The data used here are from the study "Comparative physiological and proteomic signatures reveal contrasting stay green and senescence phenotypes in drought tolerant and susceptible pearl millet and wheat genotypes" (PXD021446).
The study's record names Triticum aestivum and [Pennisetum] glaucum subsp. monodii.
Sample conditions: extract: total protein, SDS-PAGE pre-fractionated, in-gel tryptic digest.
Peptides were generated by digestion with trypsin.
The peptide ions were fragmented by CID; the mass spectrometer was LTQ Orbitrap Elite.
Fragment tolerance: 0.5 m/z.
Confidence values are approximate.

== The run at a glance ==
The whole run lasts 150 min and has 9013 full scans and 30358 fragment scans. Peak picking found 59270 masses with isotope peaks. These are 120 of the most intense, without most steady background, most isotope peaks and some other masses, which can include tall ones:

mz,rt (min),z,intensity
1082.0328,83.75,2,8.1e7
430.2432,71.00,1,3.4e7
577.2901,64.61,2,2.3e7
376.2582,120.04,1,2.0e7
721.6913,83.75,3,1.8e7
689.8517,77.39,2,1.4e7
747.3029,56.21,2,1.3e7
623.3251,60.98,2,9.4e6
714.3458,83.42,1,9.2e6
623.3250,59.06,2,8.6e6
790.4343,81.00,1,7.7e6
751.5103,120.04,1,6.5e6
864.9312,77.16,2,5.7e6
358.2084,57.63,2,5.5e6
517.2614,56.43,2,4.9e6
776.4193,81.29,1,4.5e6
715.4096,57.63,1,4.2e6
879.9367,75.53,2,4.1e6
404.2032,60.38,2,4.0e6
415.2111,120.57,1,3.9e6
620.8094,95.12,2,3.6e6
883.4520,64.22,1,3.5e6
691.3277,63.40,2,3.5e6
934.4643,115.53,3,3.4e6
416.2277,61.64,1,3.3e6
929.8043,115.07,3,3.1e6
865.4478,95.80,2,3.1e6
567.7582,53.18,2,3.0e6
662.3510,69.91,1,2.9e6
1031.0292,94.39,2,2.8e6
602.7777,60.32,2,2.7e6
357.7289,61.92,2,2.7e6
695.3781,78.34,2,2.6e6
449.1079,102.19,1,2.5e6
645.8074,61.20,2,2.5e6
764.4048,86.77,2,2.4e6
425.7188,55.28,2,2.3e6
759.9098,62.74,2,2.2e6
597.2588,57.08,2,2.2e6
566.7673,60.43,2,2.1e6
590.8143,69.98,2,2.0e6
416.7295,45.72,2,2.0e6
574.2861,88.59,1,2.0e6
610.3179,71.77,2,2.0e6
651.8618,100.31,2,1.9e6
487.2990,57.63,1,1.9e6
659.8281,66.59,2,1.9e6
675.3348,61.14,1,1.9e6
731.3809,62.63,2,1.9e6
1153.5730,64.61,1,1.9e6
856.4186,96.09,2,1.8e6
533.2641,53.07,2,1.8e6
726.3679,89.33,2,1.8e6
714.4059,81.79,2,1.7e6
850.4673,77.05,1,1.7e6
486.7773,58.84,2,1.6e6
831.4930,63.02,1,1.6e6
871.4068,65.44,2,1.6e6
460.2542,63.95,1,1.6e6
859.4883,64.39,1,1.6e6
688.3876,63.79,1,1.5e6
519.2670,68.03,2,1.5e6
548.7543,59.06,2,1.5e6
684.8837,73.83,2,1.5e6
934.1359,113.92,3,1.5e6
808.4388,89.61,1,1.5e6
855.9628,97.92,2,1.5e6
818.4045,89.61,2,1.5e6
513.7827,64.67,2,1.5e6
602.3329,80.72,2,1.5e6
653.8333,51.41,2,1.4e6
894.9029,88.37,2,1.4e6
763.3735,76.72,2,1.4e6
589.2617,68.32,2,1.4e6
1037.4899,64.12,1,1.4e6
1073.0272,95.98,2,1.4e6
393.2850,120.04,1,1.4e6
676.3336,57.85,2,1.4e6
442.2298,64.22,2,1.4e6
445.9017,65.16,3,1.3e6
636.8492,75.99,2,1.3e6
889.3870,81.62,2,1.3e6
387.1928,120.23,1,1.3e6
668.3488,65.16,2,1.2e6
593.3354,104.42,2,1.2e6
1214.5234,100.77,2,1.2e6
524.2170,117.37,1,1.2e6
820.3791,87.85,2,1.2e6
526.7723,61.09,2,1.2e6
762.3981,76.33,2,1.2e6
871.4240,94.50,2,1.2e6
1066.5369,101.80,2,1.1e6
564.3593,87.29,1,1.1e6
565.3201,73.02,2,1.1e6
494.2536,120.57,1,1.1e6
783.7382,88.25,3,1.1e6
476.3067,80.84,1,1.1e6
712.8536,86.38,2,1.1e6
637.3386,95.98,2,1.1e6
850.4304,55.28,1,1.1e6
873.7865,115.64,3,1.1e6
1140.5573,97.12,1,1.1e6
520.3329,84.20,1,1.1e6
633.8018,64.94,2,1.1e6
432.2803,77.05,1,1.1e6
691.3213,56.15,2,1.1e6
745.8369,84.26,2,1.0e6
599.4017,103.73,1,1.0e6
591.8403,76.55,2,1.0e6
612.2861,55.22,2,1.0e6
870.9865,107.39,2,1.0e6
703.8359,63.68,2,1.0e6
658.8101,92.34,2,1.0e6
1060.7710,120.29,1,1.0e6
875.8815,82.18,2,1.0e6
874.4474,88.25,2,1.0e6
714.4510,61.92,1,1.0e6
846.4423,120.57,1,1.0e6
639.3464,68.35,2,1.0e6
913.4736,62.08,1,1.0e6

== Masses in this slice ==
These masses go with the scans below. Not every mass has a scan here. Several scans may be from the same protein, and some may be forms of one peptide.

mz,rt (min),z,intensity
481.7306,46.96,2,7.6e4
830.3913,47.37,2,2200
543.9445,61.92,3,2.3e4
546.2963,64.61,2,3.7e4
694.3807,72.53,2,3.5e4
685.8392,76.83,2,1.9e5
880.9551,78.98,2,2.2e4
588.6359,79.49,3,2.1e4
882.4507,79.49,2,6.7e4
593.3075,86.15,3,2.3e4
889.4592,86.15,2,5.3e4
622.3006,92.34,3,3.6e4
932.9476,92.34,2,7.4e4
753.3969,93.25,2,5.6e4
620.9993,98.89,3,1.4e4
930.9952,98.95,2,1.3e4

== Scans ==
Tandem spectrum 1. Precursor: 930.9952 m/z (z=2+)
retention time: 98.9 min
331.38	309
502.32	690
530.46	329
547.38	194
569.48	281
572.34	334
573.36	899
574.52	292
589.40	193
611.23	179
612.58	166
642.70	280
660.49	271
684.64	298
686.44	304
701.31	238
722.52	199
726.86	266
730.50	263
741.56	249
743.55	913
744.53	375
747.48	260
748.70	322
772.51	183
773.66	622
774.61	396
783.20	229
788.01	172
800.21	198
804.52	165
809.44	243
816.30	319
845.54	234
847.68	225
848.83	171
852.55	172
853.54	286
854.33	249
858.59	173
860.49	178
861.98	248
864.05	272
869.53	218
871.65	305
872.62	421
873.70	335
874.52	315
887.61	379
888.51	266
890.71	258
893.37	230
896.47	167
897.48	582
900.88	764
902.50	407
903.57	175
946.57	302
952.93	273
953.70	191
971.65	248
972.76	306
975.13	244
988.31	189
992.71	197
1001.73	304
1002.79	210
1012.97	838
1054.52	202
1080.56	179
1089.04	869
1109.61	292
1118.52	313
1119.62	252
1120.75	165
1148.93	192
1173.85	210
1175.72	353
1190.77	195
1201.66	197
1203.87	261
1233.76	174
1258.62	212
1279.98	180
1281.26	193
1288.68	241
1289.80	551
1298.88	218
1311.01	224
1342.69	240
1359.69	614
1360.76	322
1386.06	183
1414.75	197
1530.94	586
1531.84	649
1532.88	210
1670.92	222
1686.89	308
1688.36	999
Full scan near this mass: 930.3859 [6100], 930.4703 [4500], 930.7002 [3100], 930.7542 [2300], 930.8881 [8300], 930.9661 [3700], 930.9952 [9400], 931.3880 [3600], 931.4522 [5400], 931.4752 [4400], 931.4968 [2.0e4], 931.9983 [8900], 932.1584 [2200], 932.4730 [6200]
Call: DAAAFALISEEGIAK[Carbamyl]GVR
Chance of being right: 90%
Source protein: Alanine--tRNA ligase (CFC21_057346, A0A9R1GJJ4, Triticum aestivum)
Marked peaks: y3 at 331.38; y4 at 502.32; b6 at 547.38; y5 at 573.36; y5 M+1 at 574.52; b7 at 660.49; y6 at 686.44; y7 at 743.55; y7 M+1 at 744.53; b8 at 773.66; b8 M+1 at 774.61; b9 at 860.49; y8 at 872.62; b10-18 at 971.65; y9 at 1001.73; y9 M+1 at 1002.79; b11 at 1118.52; b11 M+1 at 1119.62; b12 at 1175.72; y11 at 1201.66; b13 at 1288.68; b14 at 1359.69; b14 M+1 at 1360.76; y13 at 1386.06; b15 at 1530.94; b15 M+1 at 1531.84; b17 at 1686.89

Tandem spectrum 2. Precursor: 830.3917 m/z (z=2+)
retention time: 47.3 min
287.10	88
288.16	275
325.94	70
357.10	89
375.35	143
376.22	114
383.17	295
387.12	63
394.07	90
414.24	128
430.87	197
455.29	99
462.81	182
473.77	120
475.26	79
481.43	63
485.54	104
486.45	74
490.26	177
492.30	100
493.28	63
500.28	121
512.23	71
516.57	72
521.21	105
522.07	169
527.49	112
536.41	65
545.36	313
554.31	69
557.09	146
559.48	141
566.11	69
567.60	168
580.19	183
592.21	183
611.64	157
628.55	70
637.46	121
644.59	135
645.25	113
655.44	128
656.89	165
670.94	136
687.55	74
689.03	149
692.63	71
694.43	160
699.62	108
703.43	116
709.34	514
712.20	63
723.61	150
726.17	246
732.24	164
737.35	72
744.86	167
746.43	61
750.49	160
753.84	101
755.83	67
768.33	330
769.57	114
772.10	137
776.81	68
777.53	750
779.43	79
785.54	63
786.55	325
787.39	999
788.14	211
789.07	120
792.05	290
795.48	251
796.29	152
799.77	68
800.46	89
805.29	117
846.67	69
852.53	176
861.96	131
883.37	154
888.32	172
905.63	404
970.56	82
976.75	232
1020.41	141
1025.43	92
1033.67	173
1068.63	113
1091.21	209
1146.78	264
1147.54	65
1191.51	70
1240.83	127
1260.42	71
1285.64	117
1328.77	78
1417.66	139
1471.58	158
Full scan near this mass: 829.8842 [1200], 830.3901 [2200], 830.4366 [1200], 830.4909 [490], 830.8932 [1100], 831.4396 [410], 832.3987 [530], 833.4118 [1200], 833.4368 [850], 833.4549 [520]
Call: GGGGK[Carbamyl]NGLAQGQGSDASR
Chance of being right: 40%
Could also be: [Carbamyl]-GGGGKNGLAQGQGSDASR 25%; anything else 35%
Source protein: Alanine--tRNA ligase (CFC21_057346, A0A9R1GJJ4, Triticum aestivum), if the peptide is right
Marked peaks for the first candidate: y11-18^2+ at 536.41; y11^2+ at 545.36; y8 at 777.53; y9 at 905.63; y10 at 976.75; b12 at 1068.63; y12 at 1146.78

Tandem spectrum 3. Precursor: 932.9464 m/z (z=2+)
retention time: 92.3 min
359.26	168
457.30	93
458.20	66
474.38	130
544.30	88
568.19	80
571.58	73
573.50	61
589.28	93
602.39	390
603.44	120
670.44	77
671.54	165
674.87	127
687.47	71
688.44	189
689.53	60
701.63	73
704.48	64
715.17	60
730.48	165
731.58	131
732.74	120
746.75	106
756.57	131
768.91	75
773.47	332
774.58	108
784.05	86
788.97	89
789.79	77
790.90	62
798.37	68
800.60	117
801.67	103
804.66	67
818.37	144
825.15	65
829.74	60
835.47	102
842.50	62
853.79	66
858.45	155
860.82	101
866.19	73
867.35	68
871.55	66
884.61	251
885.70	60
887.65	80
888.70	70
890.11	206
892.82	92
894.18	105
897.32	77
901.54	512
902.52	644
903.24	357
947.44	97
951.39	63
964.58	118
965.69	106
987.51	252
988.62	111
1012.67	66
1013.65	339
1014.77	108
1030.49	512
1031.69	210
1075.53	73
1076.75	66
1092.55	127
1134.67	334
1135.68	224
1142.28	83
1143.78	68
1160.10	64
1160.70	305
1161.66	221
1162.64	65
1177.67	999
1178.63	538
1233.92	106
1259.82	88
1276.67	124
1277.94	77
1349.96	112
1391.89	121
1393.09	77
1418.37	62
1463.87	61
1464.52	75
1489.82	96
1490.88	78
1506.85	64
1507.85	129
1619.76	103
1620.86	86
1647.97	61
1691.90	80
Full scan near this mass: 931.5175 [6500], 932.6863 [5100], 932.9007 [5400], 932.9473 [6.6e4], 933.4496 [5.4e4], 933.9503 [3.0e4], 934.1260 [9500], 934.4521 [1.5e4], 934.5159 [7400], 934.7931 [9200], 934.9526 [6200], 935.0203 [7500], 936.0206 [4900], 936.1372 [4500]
Call: unknown

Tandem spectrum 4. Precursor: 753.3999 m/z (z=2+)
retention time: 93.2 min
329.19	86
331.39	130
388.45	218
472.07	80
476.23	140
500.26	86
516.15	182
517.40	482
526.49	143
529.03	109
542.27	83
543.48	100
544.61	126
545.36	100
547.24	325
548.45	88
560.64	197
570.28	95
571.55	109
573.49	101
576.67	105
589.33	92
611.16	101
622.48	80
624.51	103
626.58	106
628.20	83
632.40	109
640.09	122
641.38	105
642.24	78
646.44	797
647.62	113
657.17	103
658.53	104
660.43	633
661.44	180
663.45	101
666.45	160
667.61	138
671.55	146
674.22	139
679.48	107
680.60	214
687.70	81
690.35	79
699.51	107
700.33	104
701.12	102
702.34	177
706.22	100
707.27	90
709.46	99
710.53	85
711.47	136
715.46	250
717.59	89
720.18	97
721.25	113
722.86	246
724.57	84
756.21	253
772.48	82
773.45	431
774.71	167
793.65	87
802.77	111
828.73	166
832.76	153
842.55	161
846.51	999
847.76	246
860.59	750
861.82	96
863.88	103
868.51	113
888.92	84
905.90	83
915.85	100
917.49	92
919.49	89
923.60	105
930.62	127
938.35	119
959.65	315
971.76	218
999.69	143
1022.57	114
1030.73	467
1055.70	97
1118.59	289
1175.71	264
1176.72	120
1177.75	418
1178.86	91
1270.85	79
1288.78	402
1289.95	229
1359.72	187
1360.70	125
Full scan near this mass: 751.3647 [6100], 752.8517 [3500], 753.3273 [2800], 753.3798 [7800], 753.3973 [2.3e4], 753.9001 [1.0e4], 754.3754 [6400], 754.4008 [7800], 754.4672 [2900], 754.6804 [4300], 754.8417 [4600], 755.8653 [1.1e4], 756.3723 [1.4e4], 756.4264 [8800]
Compared with scan 1, this peptide measures about 355.19 Da lighter. Recurring here: that scan's b6, b7, b8, b9, b11, b12, b13 and b14. Shifted by that mass: that scan's y6 to 331.39 (y3 here), y7 to 388.45 (y4 here), y8 to 517.40 (y5 here), y9 to 646.44 (y6 here), y11 to 846.51 (y8 here).
Call: DAAAFALISEEGIAK
Chance of being right: 99%
Source protein: Alanine--tRNA ligase (CFC21_057346, A0A9R1GJJ4, Triticum aestivum)
Marked peaks: b4 at 329.19; y3 at 331.39; y4 at 388.45; b5 at 476.23; y5 at 517.40; b6 at 547.24; y6 at 646.44; y6 M+1 at 647.62; b7 at 660.43; b7 M+1 at 661.44; y7-18 at 715.46; b8 at 773.45; b9-18 at 842.55; y8 at 846.51; b9 at 860.59; y9 at 959.65; y10 at 1030.73; b11 at 1118.59; b12 at 1175.71; b12 M+1 at 1176.72; y11 at 1177.75; y11 M+1 at 1178.86; b13-18 at 1270.85; b13 at 1288.78; b13 M+1 at 1289.95; b14 at 1359.72; b14 M+1 at 1360.70

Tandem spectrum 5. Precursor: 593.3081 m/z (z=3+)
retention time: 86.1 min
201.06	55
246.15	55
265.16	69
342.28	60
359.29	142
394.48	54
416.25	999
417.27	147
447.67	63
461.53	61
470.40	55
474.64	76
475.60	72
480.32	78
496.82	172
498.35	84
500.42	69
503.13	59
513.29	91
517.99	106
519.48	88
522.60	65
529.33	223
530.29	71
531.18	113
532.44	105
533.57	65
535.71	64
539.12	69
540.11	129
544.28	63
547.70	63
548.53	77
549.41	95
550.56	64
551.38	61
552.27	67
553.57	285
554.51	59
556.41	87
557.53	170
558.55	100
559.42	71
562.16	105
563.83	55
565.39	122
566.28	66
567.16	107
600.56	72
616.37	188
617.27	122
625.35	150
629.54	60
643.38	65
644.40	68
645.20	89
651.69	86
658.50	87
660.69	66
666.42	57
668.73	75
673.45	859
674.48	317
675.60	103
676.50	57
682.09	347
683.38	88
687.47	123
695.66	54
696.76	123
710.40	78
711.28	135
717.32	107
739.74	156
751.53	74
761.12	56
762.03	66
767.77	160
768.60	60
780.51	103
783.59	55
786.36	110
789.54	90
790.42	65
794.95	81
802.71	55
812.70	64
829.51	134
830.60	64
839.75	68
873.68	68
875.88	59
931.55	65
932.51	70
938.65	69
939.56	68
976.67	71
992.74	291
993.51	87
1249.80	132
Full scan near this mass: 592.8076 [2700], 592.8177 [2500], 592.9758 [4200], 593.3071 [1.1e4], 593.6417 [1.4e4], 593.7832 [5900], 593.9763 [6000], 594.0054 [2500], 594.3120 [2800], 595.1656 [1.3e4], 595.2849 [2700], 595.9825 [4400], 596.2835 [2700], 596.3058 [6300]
Call: no reliable match

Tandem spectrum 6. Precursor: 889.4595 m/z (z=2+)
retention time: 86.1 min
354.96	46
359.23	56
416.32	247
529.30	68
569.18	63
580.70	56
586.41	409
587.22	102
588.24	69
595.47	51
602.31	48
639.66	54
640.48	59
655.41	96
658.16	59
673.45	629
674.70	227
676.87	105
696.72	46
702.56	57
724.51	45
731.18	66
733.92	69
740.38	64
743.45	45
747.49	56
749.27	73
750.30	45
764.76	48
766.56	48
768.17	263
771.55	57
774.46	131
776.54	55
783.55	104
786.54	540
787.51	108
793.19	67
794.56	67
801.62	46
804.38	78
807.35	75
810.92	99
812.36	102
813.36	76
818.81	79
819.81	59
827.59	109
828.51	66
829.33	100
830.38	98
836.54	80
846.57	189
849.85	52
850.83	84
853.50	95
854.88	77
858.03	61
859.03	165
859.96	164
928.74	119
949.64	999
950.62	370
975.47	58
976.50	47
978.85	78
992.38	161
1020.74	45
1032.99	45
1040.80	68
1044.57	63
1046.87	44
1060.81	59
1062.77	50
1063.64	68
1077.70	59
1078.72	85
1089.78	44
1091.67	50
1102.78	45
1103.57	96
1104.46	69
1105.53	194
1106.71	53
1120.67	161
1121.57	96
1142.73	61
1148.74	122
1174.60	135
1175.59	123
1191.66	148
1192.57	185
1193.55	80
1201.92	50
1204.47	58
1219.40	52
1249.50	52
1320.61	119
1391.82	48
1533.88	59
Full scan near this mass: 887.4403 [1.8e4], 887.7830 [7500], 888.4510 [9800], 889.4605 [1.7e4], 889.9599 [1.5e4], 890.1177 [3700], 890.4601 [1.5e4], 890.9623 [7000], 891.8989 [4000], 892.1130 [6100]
Call: AEGEAEAK[Carbamyl]YLSGLGIAR
Chance of being right: 90%
Source protein: a variant or close relative of Band 7 domain-containing protein (CFC21_059199, A0A3B6IYR9, Triticum aestivum)
Marked peaks: y4 at 416.32; y5 at 529.30; b6-18 at 569.18; y6 at 586.41; b6 at 587.22; y7-18 at 655.41; y7 at 673.45; y8 at 786.54; y8 M+1 at 787.51; b8-17 at 812.36; b8 at 829.33; y9 at 949.64; y9 M+1 at 950.62; b9-17 at 975.47; b9 at 992.38; y10-17 at 1103.57; y10-17 M+1 at 1104.46; b10 at 1105.53; b10 M+1 at 1106.71; y10 at 1120.67; y10 M+1 at 1121.57; b11-18 at 1174.60; y11 at 1191.66; b11 at 1192.57; b11 M+1 at 1193.55; b12 at 1249.50; y12 at 1320.61; y13 at 1391.82

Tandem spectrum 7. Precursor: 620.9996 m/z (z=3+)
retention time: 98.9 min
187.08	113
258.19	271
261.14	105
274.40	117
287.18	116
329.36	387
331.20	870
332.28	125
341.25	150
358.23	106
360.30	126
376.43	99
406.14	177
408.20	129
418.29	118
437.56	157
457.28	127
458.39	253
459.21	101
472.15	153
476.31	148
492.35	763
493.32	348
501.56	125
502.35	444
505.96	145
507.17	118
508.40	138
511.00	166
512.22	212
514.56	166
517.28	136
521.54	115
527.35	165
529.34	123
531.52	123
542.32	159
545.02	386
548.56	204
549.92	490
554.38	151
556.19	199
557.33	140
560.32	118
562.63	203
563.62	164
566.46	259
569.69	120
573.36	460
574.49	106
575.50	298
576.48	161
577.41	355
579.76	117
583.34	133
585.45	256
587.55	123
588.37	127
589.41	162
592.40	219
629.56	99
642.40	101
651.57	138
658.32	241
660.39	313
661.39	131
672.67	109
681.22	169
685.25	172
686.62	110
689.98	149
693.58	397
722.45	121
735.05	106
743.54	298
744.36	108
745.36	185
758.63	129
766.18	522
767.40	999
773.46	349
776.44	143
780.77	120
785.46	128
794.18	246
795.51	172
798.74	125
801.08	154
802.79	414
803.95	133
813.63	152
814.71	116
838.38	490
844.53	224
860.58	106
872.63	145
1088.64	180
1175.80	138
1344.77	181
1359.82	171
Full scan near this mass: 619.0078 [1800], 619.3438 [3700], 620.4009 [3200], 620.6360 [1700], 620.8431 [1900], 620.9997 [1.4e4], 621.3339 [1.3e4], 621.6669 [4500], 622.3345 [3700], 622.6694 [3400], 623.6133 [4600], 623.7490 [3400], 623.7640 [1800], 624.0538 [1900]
The same neutral mass as scan 1, in a different charge state and at about the same time. The peaks in common include scan 1's b9, b14, y3, y4, y5, y6, y7 and y8.
Call: DAAAFALISEEGIAK[Carbamyl]GVR
Chance of being right: 85%
Could also be: anything else 15%
Source protein: Alanine--tRNA ligase (CFC21_057346, A0A9R1GJJ4, Triticum aestivum)
Marked peaks: b2 at 187.08; b3 at 258.19; y3 at 331.20; b5 at 476.31; y9-18^2+ at 492.35; y9^2+ at 501.56; y4 at 502.35; y10^2+ at 545.02; y5 at 573.36; y5 M+1 at 574.49; b12^2+ at 588.37; b7-18 at 642.40; b7 at 660.39; b7 M+1 at 661.39; y6 at 686.62; y13^2+ at 693.58; y7 at 743.54; y7 M+1 at 744.36; b15^2+ at 766.18; y14^2+ at 767.40; b8 at 773.46; y15^2+ at 802.79; y16^2+ at 838.38; b9 at 860.58; y8 at 872.63; y10 at 1088.64; b14 at 1359.82

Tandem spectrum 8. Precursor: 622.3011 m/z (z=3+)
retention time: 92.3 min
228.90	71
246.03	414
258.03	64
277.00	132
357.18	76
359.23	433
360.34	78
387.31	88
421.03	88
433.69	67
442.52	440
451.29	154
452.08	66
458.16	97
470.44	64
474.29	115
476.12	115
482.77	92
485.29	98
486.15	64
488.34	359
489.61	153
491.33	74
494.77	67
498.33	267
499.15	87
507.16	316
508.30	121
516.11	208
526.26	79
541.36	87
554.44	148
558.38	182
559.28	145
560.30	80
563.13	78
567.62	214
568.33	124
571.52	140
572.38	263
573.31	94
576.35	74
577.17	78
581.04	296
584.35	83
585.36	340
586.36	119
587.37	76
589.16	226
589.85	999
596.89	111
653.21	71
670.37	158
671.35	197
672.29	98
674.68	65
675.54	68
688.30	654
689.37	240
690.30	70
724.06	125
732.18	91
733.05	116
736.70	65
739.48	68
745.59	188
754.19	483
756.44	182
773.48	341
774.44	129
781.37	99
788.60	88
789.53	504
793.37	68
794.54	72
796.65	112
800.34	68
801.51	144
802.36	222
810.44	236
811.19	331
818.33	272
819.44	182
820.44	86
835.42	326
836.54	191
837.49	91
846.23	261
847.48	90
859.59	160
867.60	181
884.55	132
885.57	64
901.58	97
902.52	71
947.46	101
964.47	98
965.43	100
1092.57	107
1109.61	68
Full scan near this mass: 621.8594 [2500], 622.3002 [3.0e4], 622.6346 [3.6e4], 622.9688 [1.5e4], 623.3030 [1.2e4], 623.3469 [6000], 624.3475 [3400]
Call: MNLDDVFEQK[Carbamyl]NEIAR
Chance of being right: 90%
Source protein: Band 7 domain-containing protein (CFC21_059199, A0A3B6IYR9, Triticum aestivum)
Marked peaks: y2 or b2 at 246.03; y3 or b3 at 359.23; y7^2+ at 451.29; b4 at 474.29; b8^2+ at 482.77; y4 at 488.34; y8^2+ at 516.11; y5-18 at 584.35; b5 or y9^2+ at 589.16; b6-18 at 670.37; b6 at 688.30; y12^2+ or b12^2+ at 754.19; y6-17 at 756.44; y6 at 773.48; y6 M+1 at 774.44; b13-18^2+ or y13-18^2+ at 801.51; y13^2+ or b13^2+ at 810.44; b7 at 835.42; b7 M+1 at 836.54; b14^2+ at 846.23; y14^2+ at 867.60; y7 at 901.58; y7 M+1 at 902.52; b8 at 964.47; b9 at 1092.57

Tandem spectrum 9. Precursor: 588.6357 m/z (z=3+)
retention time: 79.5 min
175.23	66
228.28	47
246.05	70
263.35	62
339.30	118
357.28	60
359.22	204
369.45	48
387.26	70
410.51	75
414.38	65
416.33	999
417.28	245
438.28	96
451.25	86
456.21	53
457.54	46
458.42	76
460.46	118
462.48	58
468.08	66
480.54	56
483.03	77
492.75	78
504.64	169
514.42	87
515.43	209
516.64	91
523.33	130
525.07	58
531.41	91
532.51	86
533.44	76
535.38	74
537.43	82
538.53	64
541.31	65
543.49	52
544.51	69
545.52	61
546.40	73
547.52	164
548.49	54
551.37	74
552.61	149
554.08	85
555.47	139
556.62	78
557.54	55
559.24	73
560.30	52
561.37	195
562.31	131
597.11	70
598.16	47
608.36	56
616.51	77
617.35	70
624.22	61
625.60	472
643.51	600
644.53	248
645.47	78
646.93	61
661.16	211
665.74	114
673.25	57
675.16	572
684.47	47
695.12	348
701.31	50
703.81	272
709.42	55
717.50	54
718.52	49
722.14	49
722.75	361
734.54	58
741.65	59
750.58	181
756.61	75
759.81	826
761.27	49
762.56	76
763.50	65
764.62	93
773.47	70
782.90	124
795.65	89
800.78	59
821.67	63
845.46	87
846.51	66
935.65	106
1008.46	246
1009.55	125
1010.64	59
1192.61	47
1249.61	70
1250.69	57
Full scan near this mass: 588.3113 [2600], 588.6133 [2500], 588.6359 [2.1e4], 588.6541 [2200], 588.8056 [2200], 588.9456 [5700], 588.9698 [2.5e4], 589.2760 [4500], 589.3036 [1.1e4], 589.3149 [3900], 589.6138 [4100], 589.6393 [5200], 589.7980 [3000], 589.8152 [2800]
Call: AEGEAESK[Carbamyl]YLAGVGIAR
Chance of being right: 90%
Source protein: Band 7 domain-containing protein (CFC21_059199, A0A3B6IYR9, Triticum aestivum)
Marked peaks: y1 at 175.23; y3 or a4 at 359.22; b4 at 387.26; y4 at 416.33; y4 M+1 at 417.28; y9^2+ at 460.46; b9^2+ at 504.64; y5 at 515.43; y6-17 at 555.47; b10^2+ at 561.37; b12^2+ at 625.60; y7 at 643.51; y7 M+1 at 644.53; b13^2+ at 675.16; b14^2+ at 703.81; y8 at 756.61; b15^2+ at 759.81; y15^2+ at 782.90; b16^2+ at 795.65; b8 at 845.46; b9 at 1008.46; b9 M+1 at 1009.55; b11 at 1192.61; b12 at 1249.61; b12 M+1 at 1250.69

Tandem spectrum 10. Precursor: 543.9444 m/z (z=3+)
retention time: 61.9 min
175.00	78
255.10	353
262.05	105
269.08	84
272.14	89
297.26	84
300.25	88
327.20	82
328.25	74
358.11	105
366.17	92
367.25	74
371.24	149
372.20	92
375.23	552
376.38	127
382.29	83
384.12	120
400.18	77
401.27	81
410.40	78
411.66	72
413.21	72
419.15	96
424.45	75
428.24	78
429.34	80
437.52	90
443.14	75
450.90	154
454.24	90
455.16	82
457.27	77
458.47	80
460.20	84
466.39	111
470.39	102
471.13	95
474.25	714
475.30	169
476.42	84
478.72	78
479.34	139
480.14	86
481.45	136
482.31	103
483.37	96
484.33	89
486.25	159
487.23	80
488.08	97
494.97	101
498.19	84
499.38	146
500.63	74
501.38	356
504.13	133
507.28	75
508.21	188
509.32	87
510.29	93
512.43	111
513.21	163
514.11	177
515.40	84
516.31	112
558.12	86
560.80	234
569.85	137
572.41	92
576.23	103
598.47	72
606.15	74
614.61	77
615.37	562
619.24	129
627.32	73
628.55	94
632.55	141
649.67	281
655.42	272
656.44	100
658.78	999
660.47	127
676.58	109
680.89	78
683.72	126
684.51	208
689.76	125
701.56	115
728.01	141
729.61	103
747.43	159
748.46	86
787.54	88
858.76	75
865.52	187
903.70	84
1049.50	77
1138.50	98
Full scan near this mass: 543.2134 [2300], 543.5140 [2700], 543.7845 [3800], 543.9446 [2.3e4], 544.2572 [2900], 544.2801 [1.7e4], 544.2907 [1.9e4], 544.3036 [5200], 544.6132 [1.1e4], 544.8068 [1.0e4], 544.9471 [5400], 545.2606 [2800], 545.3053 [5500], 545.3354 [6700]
Call: EGGASDRPIDSAVLSR
Chance of being right: 95%
Source protein: non-specific serine/threonine protein kinase (LOC123190076, A0A3B6B3V2, Triticum aestivum)
Marked peaks: y1 at 175.00; y2 at 262.05; y3 at 375.23; y3 M+1 at 376.38; b5-18 at 384.12; y11^3+ at 410.40; y4 at 474.25; y4 M+1 at 475.30; y9^2+ at 479.34; y15^3+ at 501.38; b13^2+ at 628.55; y6 at 632.55; y12^2+ at 658.78; y7 at 747.43; y7 M+1 at 748.46

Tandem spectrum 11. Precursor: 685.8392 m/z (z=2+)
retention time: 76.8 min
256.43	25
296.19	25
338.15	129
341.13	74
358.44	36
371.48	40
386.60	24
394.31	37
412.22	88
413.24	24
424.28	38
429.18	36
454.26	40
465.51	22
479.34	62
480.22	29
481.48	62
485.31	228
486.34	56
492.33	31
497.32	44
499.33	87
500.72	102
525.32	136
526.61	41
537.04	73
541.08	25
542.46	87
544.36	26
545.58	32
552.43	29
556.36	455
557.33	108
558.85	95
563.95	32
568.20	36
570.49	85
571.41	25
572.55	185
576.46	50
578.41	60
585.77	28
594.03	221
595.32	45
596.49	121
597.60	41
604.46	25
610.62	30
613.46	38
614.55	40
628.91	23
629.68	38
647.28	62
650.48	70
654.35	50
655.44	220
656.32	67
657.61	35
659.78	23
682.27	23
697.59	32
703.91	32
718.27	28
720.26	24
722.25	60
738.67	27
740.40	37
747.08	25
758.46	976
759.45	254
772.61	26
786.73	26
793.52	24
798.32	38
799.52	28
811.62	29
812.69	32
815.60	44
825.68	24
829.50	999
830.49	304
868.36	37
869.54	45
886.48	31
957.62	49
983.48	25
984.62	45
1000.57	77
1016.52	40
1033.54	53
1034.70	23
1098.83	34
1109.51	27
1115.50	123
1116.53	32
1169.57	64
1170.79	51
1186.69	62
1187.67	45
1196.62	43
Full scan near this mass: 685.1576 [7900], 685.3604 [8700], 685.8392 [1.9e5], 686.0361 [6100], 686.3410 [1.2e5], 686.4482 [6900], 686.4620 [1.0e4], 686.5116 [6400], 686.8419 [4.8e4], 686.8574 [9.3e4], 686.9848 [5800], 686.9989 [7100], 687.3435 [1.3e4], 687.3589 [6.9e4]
Call: ALADK[Carbamyl]ASDAFYR
Chance of being right: 90%
Source protein: Band 7 domain-containing protein (CFC21_059199, A0A3B6IYR9, Triticum aestivum)
Marked peaks: y2 at 338.15; y3 at 485.31; y3 M+1 at 486.34; y8^2+ at 500.72; b5-17 at 525.32; b5 at 542.46; y4 at 556.36; y4 M+1 at 557.33; y10^2+ at 594.03; b6-18 at 595.32; b6-17 at 596.49; b6-17 M+1 at 597.60; b6 at 613.46; y5-17 at 654.35; y6-18 at 740.40; y6 at 758.46; y6 M+1 at 759.45; y7 at 829.50; y7 M+1 at 830.49; b9-17 at 869.54; b9 at 886.48; y8-17 at 983.48; y8 at 1000.57; b10-17 at 1016.52; b10 at 1033.54; b10 M+1 at 1034.70; y9 at 1115.50; y9 M+1 at 1116.53; y10-17 at 1169.57; y10 at 1186.69; y10 M+1 at 1187.67; b11 at 1196.62

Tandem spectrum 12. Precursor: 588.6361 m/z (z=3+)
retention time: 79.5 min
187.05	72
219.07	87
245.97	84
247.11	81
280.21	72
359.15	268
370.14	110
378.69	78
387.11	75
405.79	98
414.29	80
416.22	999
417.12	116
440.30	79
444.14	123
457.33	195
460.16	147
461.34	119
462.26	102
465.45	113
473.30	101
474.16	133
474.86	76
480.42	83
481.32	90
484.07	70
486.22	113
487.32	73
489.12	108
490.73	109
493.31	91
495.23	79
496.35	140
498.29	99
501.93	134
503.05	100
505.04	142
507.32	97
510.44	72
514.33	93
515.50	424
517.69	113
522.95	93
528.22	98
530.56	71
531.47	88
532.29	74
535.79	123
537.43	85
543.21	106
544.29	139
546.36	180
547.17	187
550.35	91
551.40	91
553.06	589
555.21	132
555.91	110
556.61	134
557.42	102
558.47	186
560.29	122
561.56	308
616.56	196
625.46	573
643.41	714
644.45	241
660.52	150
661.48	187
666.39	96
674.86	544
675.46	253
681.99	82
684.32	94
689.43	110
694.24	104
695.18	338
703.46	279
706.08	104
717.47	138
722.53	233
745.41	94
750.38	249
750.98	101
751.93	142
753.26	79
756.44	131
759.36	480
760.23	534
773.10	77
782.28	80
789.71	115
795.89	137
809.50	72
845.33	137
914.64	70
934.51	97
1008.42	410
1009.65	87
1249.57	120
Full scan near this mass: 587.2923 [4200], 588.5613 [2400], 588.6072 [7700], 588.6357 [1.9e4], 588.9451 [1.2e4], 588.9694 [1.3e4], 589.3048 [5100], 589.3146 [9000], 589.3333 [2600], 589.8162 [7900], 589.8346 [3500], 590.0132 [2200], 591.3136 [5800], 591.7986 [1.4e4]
Same precursor as scan 9 and at about the same time. Recurring here: that scan's b13^2+, b14^2+, b15^2+, b16^2+, y4, y5, y7 and y8.
Call: AEGEAESK[Carbamyl]YLAGVGIAR
Chance of being right: 90%
Source protein: Band 7 domain-containing protein (CFC21_059199, A0A3B6IYR9, Triticum aestivum)
Marked peaks: y3 or a4 at 359.15; y8^2+ at 378.69; b4 at 387.11; b8-18^2+ at 414.29; y4 at 416.22; y4 M+1 at 417.12; b5-18 at 440.30; y9^2+ or y13^3+ at 460.16; y5-17 at 498.29; y5 at 515.50; b10^2+ at 561.56; b12^2+ at 625.46; y7 at 643.41; y7 M+1 at 644.45; b13^2+ at 674.86; y13^2+ at 689.43; b14^2+ at 703.46; b15-18^2+ at 750.98; y8 at 756.44; b15^2+ at 760.23; y15^2+ at 782.28; b16^2+ at 795.89; b8 at 845.33; b9 at 1008.42; b12 at 1249.57

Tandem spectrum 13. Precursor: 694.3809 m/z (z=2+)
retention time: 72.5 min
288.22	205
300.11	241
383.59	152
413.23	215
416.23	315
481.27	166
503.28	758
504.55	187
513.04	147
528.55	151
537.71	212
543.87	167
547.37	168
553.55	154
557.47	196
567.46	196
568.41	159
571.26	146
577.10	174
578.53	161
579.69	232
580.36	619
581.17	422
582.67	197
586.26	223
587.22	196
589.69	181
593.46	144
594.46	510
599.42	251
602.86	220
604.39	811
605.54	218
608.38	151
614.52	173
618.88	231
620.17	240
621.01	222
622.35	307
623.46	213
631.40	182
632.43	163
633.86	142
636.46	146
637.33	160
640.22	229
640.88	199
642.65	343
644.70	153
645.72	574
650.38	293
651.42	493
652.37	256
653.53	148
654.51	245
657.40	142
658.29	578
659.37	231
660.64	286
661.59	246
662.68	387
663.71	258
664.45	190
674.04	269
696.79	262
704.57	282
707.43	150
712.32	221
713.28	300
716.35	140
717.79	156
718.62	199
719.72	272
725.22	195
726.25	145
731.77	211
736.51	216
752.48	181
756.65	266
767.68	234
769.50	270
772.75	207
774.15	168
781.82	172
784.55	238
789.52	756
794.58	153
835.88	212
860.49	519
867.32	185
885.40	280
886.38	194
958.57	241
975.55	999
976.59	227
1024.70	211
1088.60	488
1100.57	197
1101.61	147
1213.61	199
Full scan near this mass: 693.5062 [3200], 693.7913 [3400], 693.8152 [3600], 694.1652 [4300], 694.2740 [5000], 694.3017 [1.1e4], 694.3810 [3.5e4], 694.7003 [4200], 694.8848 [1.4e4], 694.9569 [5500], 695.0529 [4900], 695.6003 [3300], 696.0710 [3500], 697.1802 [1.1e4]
Call: SIVLDANATSQLR
Chance of being right: 99%
Source protein: Alanine--tRNA ligase (CFC21_057346, A0A9R1GJJ4, Triticum aestivum)
Marked peaks: y2 at 288.22; b4 at 413.23; y3 at 416.23; y4 at 503.28; y11^2+ at 594.46; b6 at 599.42; y5 at 604.39; y5 M+1 at 605.54; y6-18 at 657.40; b7 at 713.28; y7 at 789.52; y8 at 860.49; b9 at 885.40; b9 M+1 at 886.38; y9 at 975.55; y9 M+1 at 976.59; y10 at 1088.60; b11 at 1100.57; b11 M+1 at 1101.61; b12 at 1213.61

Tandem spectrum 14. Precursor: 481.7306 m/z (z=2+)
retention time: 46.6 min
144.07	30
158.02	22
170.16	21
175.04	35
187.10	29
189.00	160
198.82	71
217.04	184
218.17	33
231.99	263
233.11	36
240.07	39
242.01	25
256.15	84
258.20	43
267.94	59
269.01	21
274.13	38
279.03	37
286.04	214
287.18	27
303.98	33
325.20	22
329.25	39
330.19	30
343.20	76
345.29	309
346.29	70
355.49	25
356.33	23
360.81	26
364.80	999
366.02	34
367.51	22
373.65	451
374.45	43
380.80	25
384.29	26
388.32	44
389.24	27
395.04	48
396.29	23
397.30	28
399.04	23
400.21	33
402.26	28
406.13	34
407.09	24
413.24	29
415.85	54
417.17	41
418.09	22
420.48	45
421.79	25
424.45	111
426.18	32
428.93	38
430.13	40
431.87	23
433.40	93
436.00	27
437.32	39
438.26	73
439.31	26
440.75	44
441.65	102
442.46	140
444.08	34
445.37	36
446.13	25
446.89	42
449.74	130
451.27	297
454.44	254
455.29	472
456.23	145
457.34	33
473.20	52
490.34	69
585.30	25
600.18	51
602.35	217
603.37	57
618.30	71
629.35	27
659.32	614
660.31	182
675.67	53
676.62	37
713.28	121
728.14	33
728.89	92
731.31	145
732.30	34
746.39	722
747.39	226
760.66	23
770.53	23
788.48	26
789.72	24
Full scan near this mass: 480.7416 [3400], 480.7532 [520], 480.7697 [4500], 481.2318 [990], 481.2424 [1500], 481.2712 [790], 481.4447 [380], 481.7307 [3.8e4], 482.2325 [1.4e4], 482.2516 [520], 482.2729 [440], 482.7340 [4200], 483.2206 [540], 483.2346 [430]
Call: unknown

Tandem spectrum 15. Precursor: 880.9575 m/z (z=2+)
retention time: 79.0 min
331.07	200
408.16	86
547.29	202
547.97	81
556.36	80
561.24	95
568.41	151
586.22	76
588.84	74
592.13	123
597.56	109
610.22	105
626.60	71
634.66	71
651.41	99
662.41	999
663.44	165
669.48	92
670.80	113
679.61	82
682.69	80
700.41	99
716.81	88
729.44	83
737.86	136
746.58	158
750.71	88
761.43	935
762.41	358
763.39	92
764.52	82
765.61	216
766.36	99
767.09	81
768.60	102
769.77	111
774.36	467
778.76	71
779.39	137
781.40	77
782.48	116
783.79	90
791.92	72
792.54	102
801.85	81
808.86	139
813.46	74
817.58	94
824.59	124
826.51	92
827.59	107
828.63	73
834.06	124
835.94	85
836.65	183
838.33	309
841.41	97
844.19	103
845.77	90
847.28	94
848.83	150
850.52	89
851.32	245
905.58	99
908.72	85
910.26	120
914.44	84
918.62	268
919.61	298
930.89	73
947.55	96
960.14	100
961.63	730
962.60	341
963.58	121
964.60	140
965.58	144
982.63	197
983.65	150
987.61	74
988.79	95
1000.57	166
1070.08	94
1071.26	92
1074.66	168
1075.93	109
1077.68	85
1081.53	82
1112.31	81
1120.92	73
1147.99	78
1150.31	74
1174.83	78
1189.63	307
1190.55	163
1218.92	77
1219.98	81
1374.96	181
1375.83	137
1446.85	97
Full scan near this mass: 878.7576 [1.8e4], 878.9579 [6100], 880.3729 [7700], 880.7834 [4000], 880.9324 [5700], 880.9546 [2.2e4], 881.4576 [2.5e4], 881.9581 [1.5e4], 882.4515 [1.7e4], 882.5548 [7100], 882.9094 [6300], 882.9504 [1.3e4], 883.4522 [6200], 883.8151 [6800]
Call: TLTAGQDLTVVDTDVGR
Chance of being right: 99%
Source protein: CN hydrolase domain-containing protein (LOC123093358, A0A3B6IV90, Triticum aestivum)
Marked peaks: y5 at 547.29; y6 at 662.41; y6 M+1 at 663.44; y7 at 761.43; y7 M+1 at 762.41; y15^2+ at 774.36; b8-18 at 782.48; y9 at 961.63; y9 M+1 at 962.60; b10-18 at 982.63; b10-18 M+1 at 983.65; b10 at 1000.57; y10 at 1074.66; y11 at 1189.63; y11 M+1 at 1190.55

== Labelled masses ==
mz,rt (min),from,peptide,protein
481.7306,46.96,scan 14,unlabelled,-
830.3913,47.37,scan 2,GGGGK[Carbamyl]NGLAQGQGSDASR (only a guess),"Alanine--tRNA ligase (A0A9R1GJJ4), if the peptide is right"
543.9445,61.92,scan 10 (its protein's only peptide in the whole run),EGGASDRPIDSAVLSR,non-specific serine/threonine protein kinase (A0A3B6B3V2) (rests on one peptide)
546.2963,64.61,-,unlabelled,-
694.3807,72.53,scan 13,SIVLDANATSQLR,Alanine--tRNA ligase (A0A9R1GJJ4)
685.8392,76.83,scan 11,ALADK[Carbamyl]ASDAFYR,Band 7 domain-containing protein (A0A3B6IYR9)
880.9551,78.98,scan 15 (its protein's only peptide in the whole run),TLTAGQDLTVVDTDVGR,CN hydrolase domain-containing protein (A0A3B6IV90) (rests on one peptide)
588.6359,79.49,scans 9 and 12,AEGEAESK[Carbamyl]YLAGVGIAR,Band 7 domain-containing protein (A0A3B6IYR9)
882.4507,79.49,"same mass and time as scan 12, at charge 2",AEGEAESK[Carbamyl]YLAGVGIAR,Band 7 domain-containing protein (A0A3B6IYR9)
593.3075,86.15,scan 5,unlabelled,-
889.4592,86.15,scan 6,AEGEAEAK[Carbamyl]YLSGLGIAR,a variant or close relative of Band 7 domain-containing protein (A0A3B6IYR9)
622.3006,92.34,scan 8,MNLDDVFEQK[Carbamyl]NEIAR,Band 7 domain-containing protein (A0A3B6IYR9)
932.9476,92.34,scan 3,unlabelled,-
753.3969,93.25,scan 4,DAAAFALISEEGIAK,Alanine--tRNA ligase (A0A9R1GJJ4)
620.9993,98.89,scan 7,DAAAFALISEEGIAK[Carbamyl]GVR,Alanine--tRNA ligase (A0A9R1GJJ4)
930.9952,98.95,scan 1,DAAAFALISEEGIAK[Carbamyl]GVR,Alanine--tRNA ligase (A0A9R1GJJ4)

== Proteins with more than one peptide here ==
- Scans 1, 4, 7 and 13: 3 peptides of Alanine--tRNA ligase (CFC21_057346, A0A9R1GJJ4, Triticum aestivum). These scans cover residues 518-530 and 779-796 of its 1006 residues. Scan 2 may belong here too.
- Scans 6, 8, 9, 11 and 12: 4 peptides of Band 7 domain-containing protein (CFC21_059199, A0A3B6IYR9, Triticum aestivum) or of its close relatives.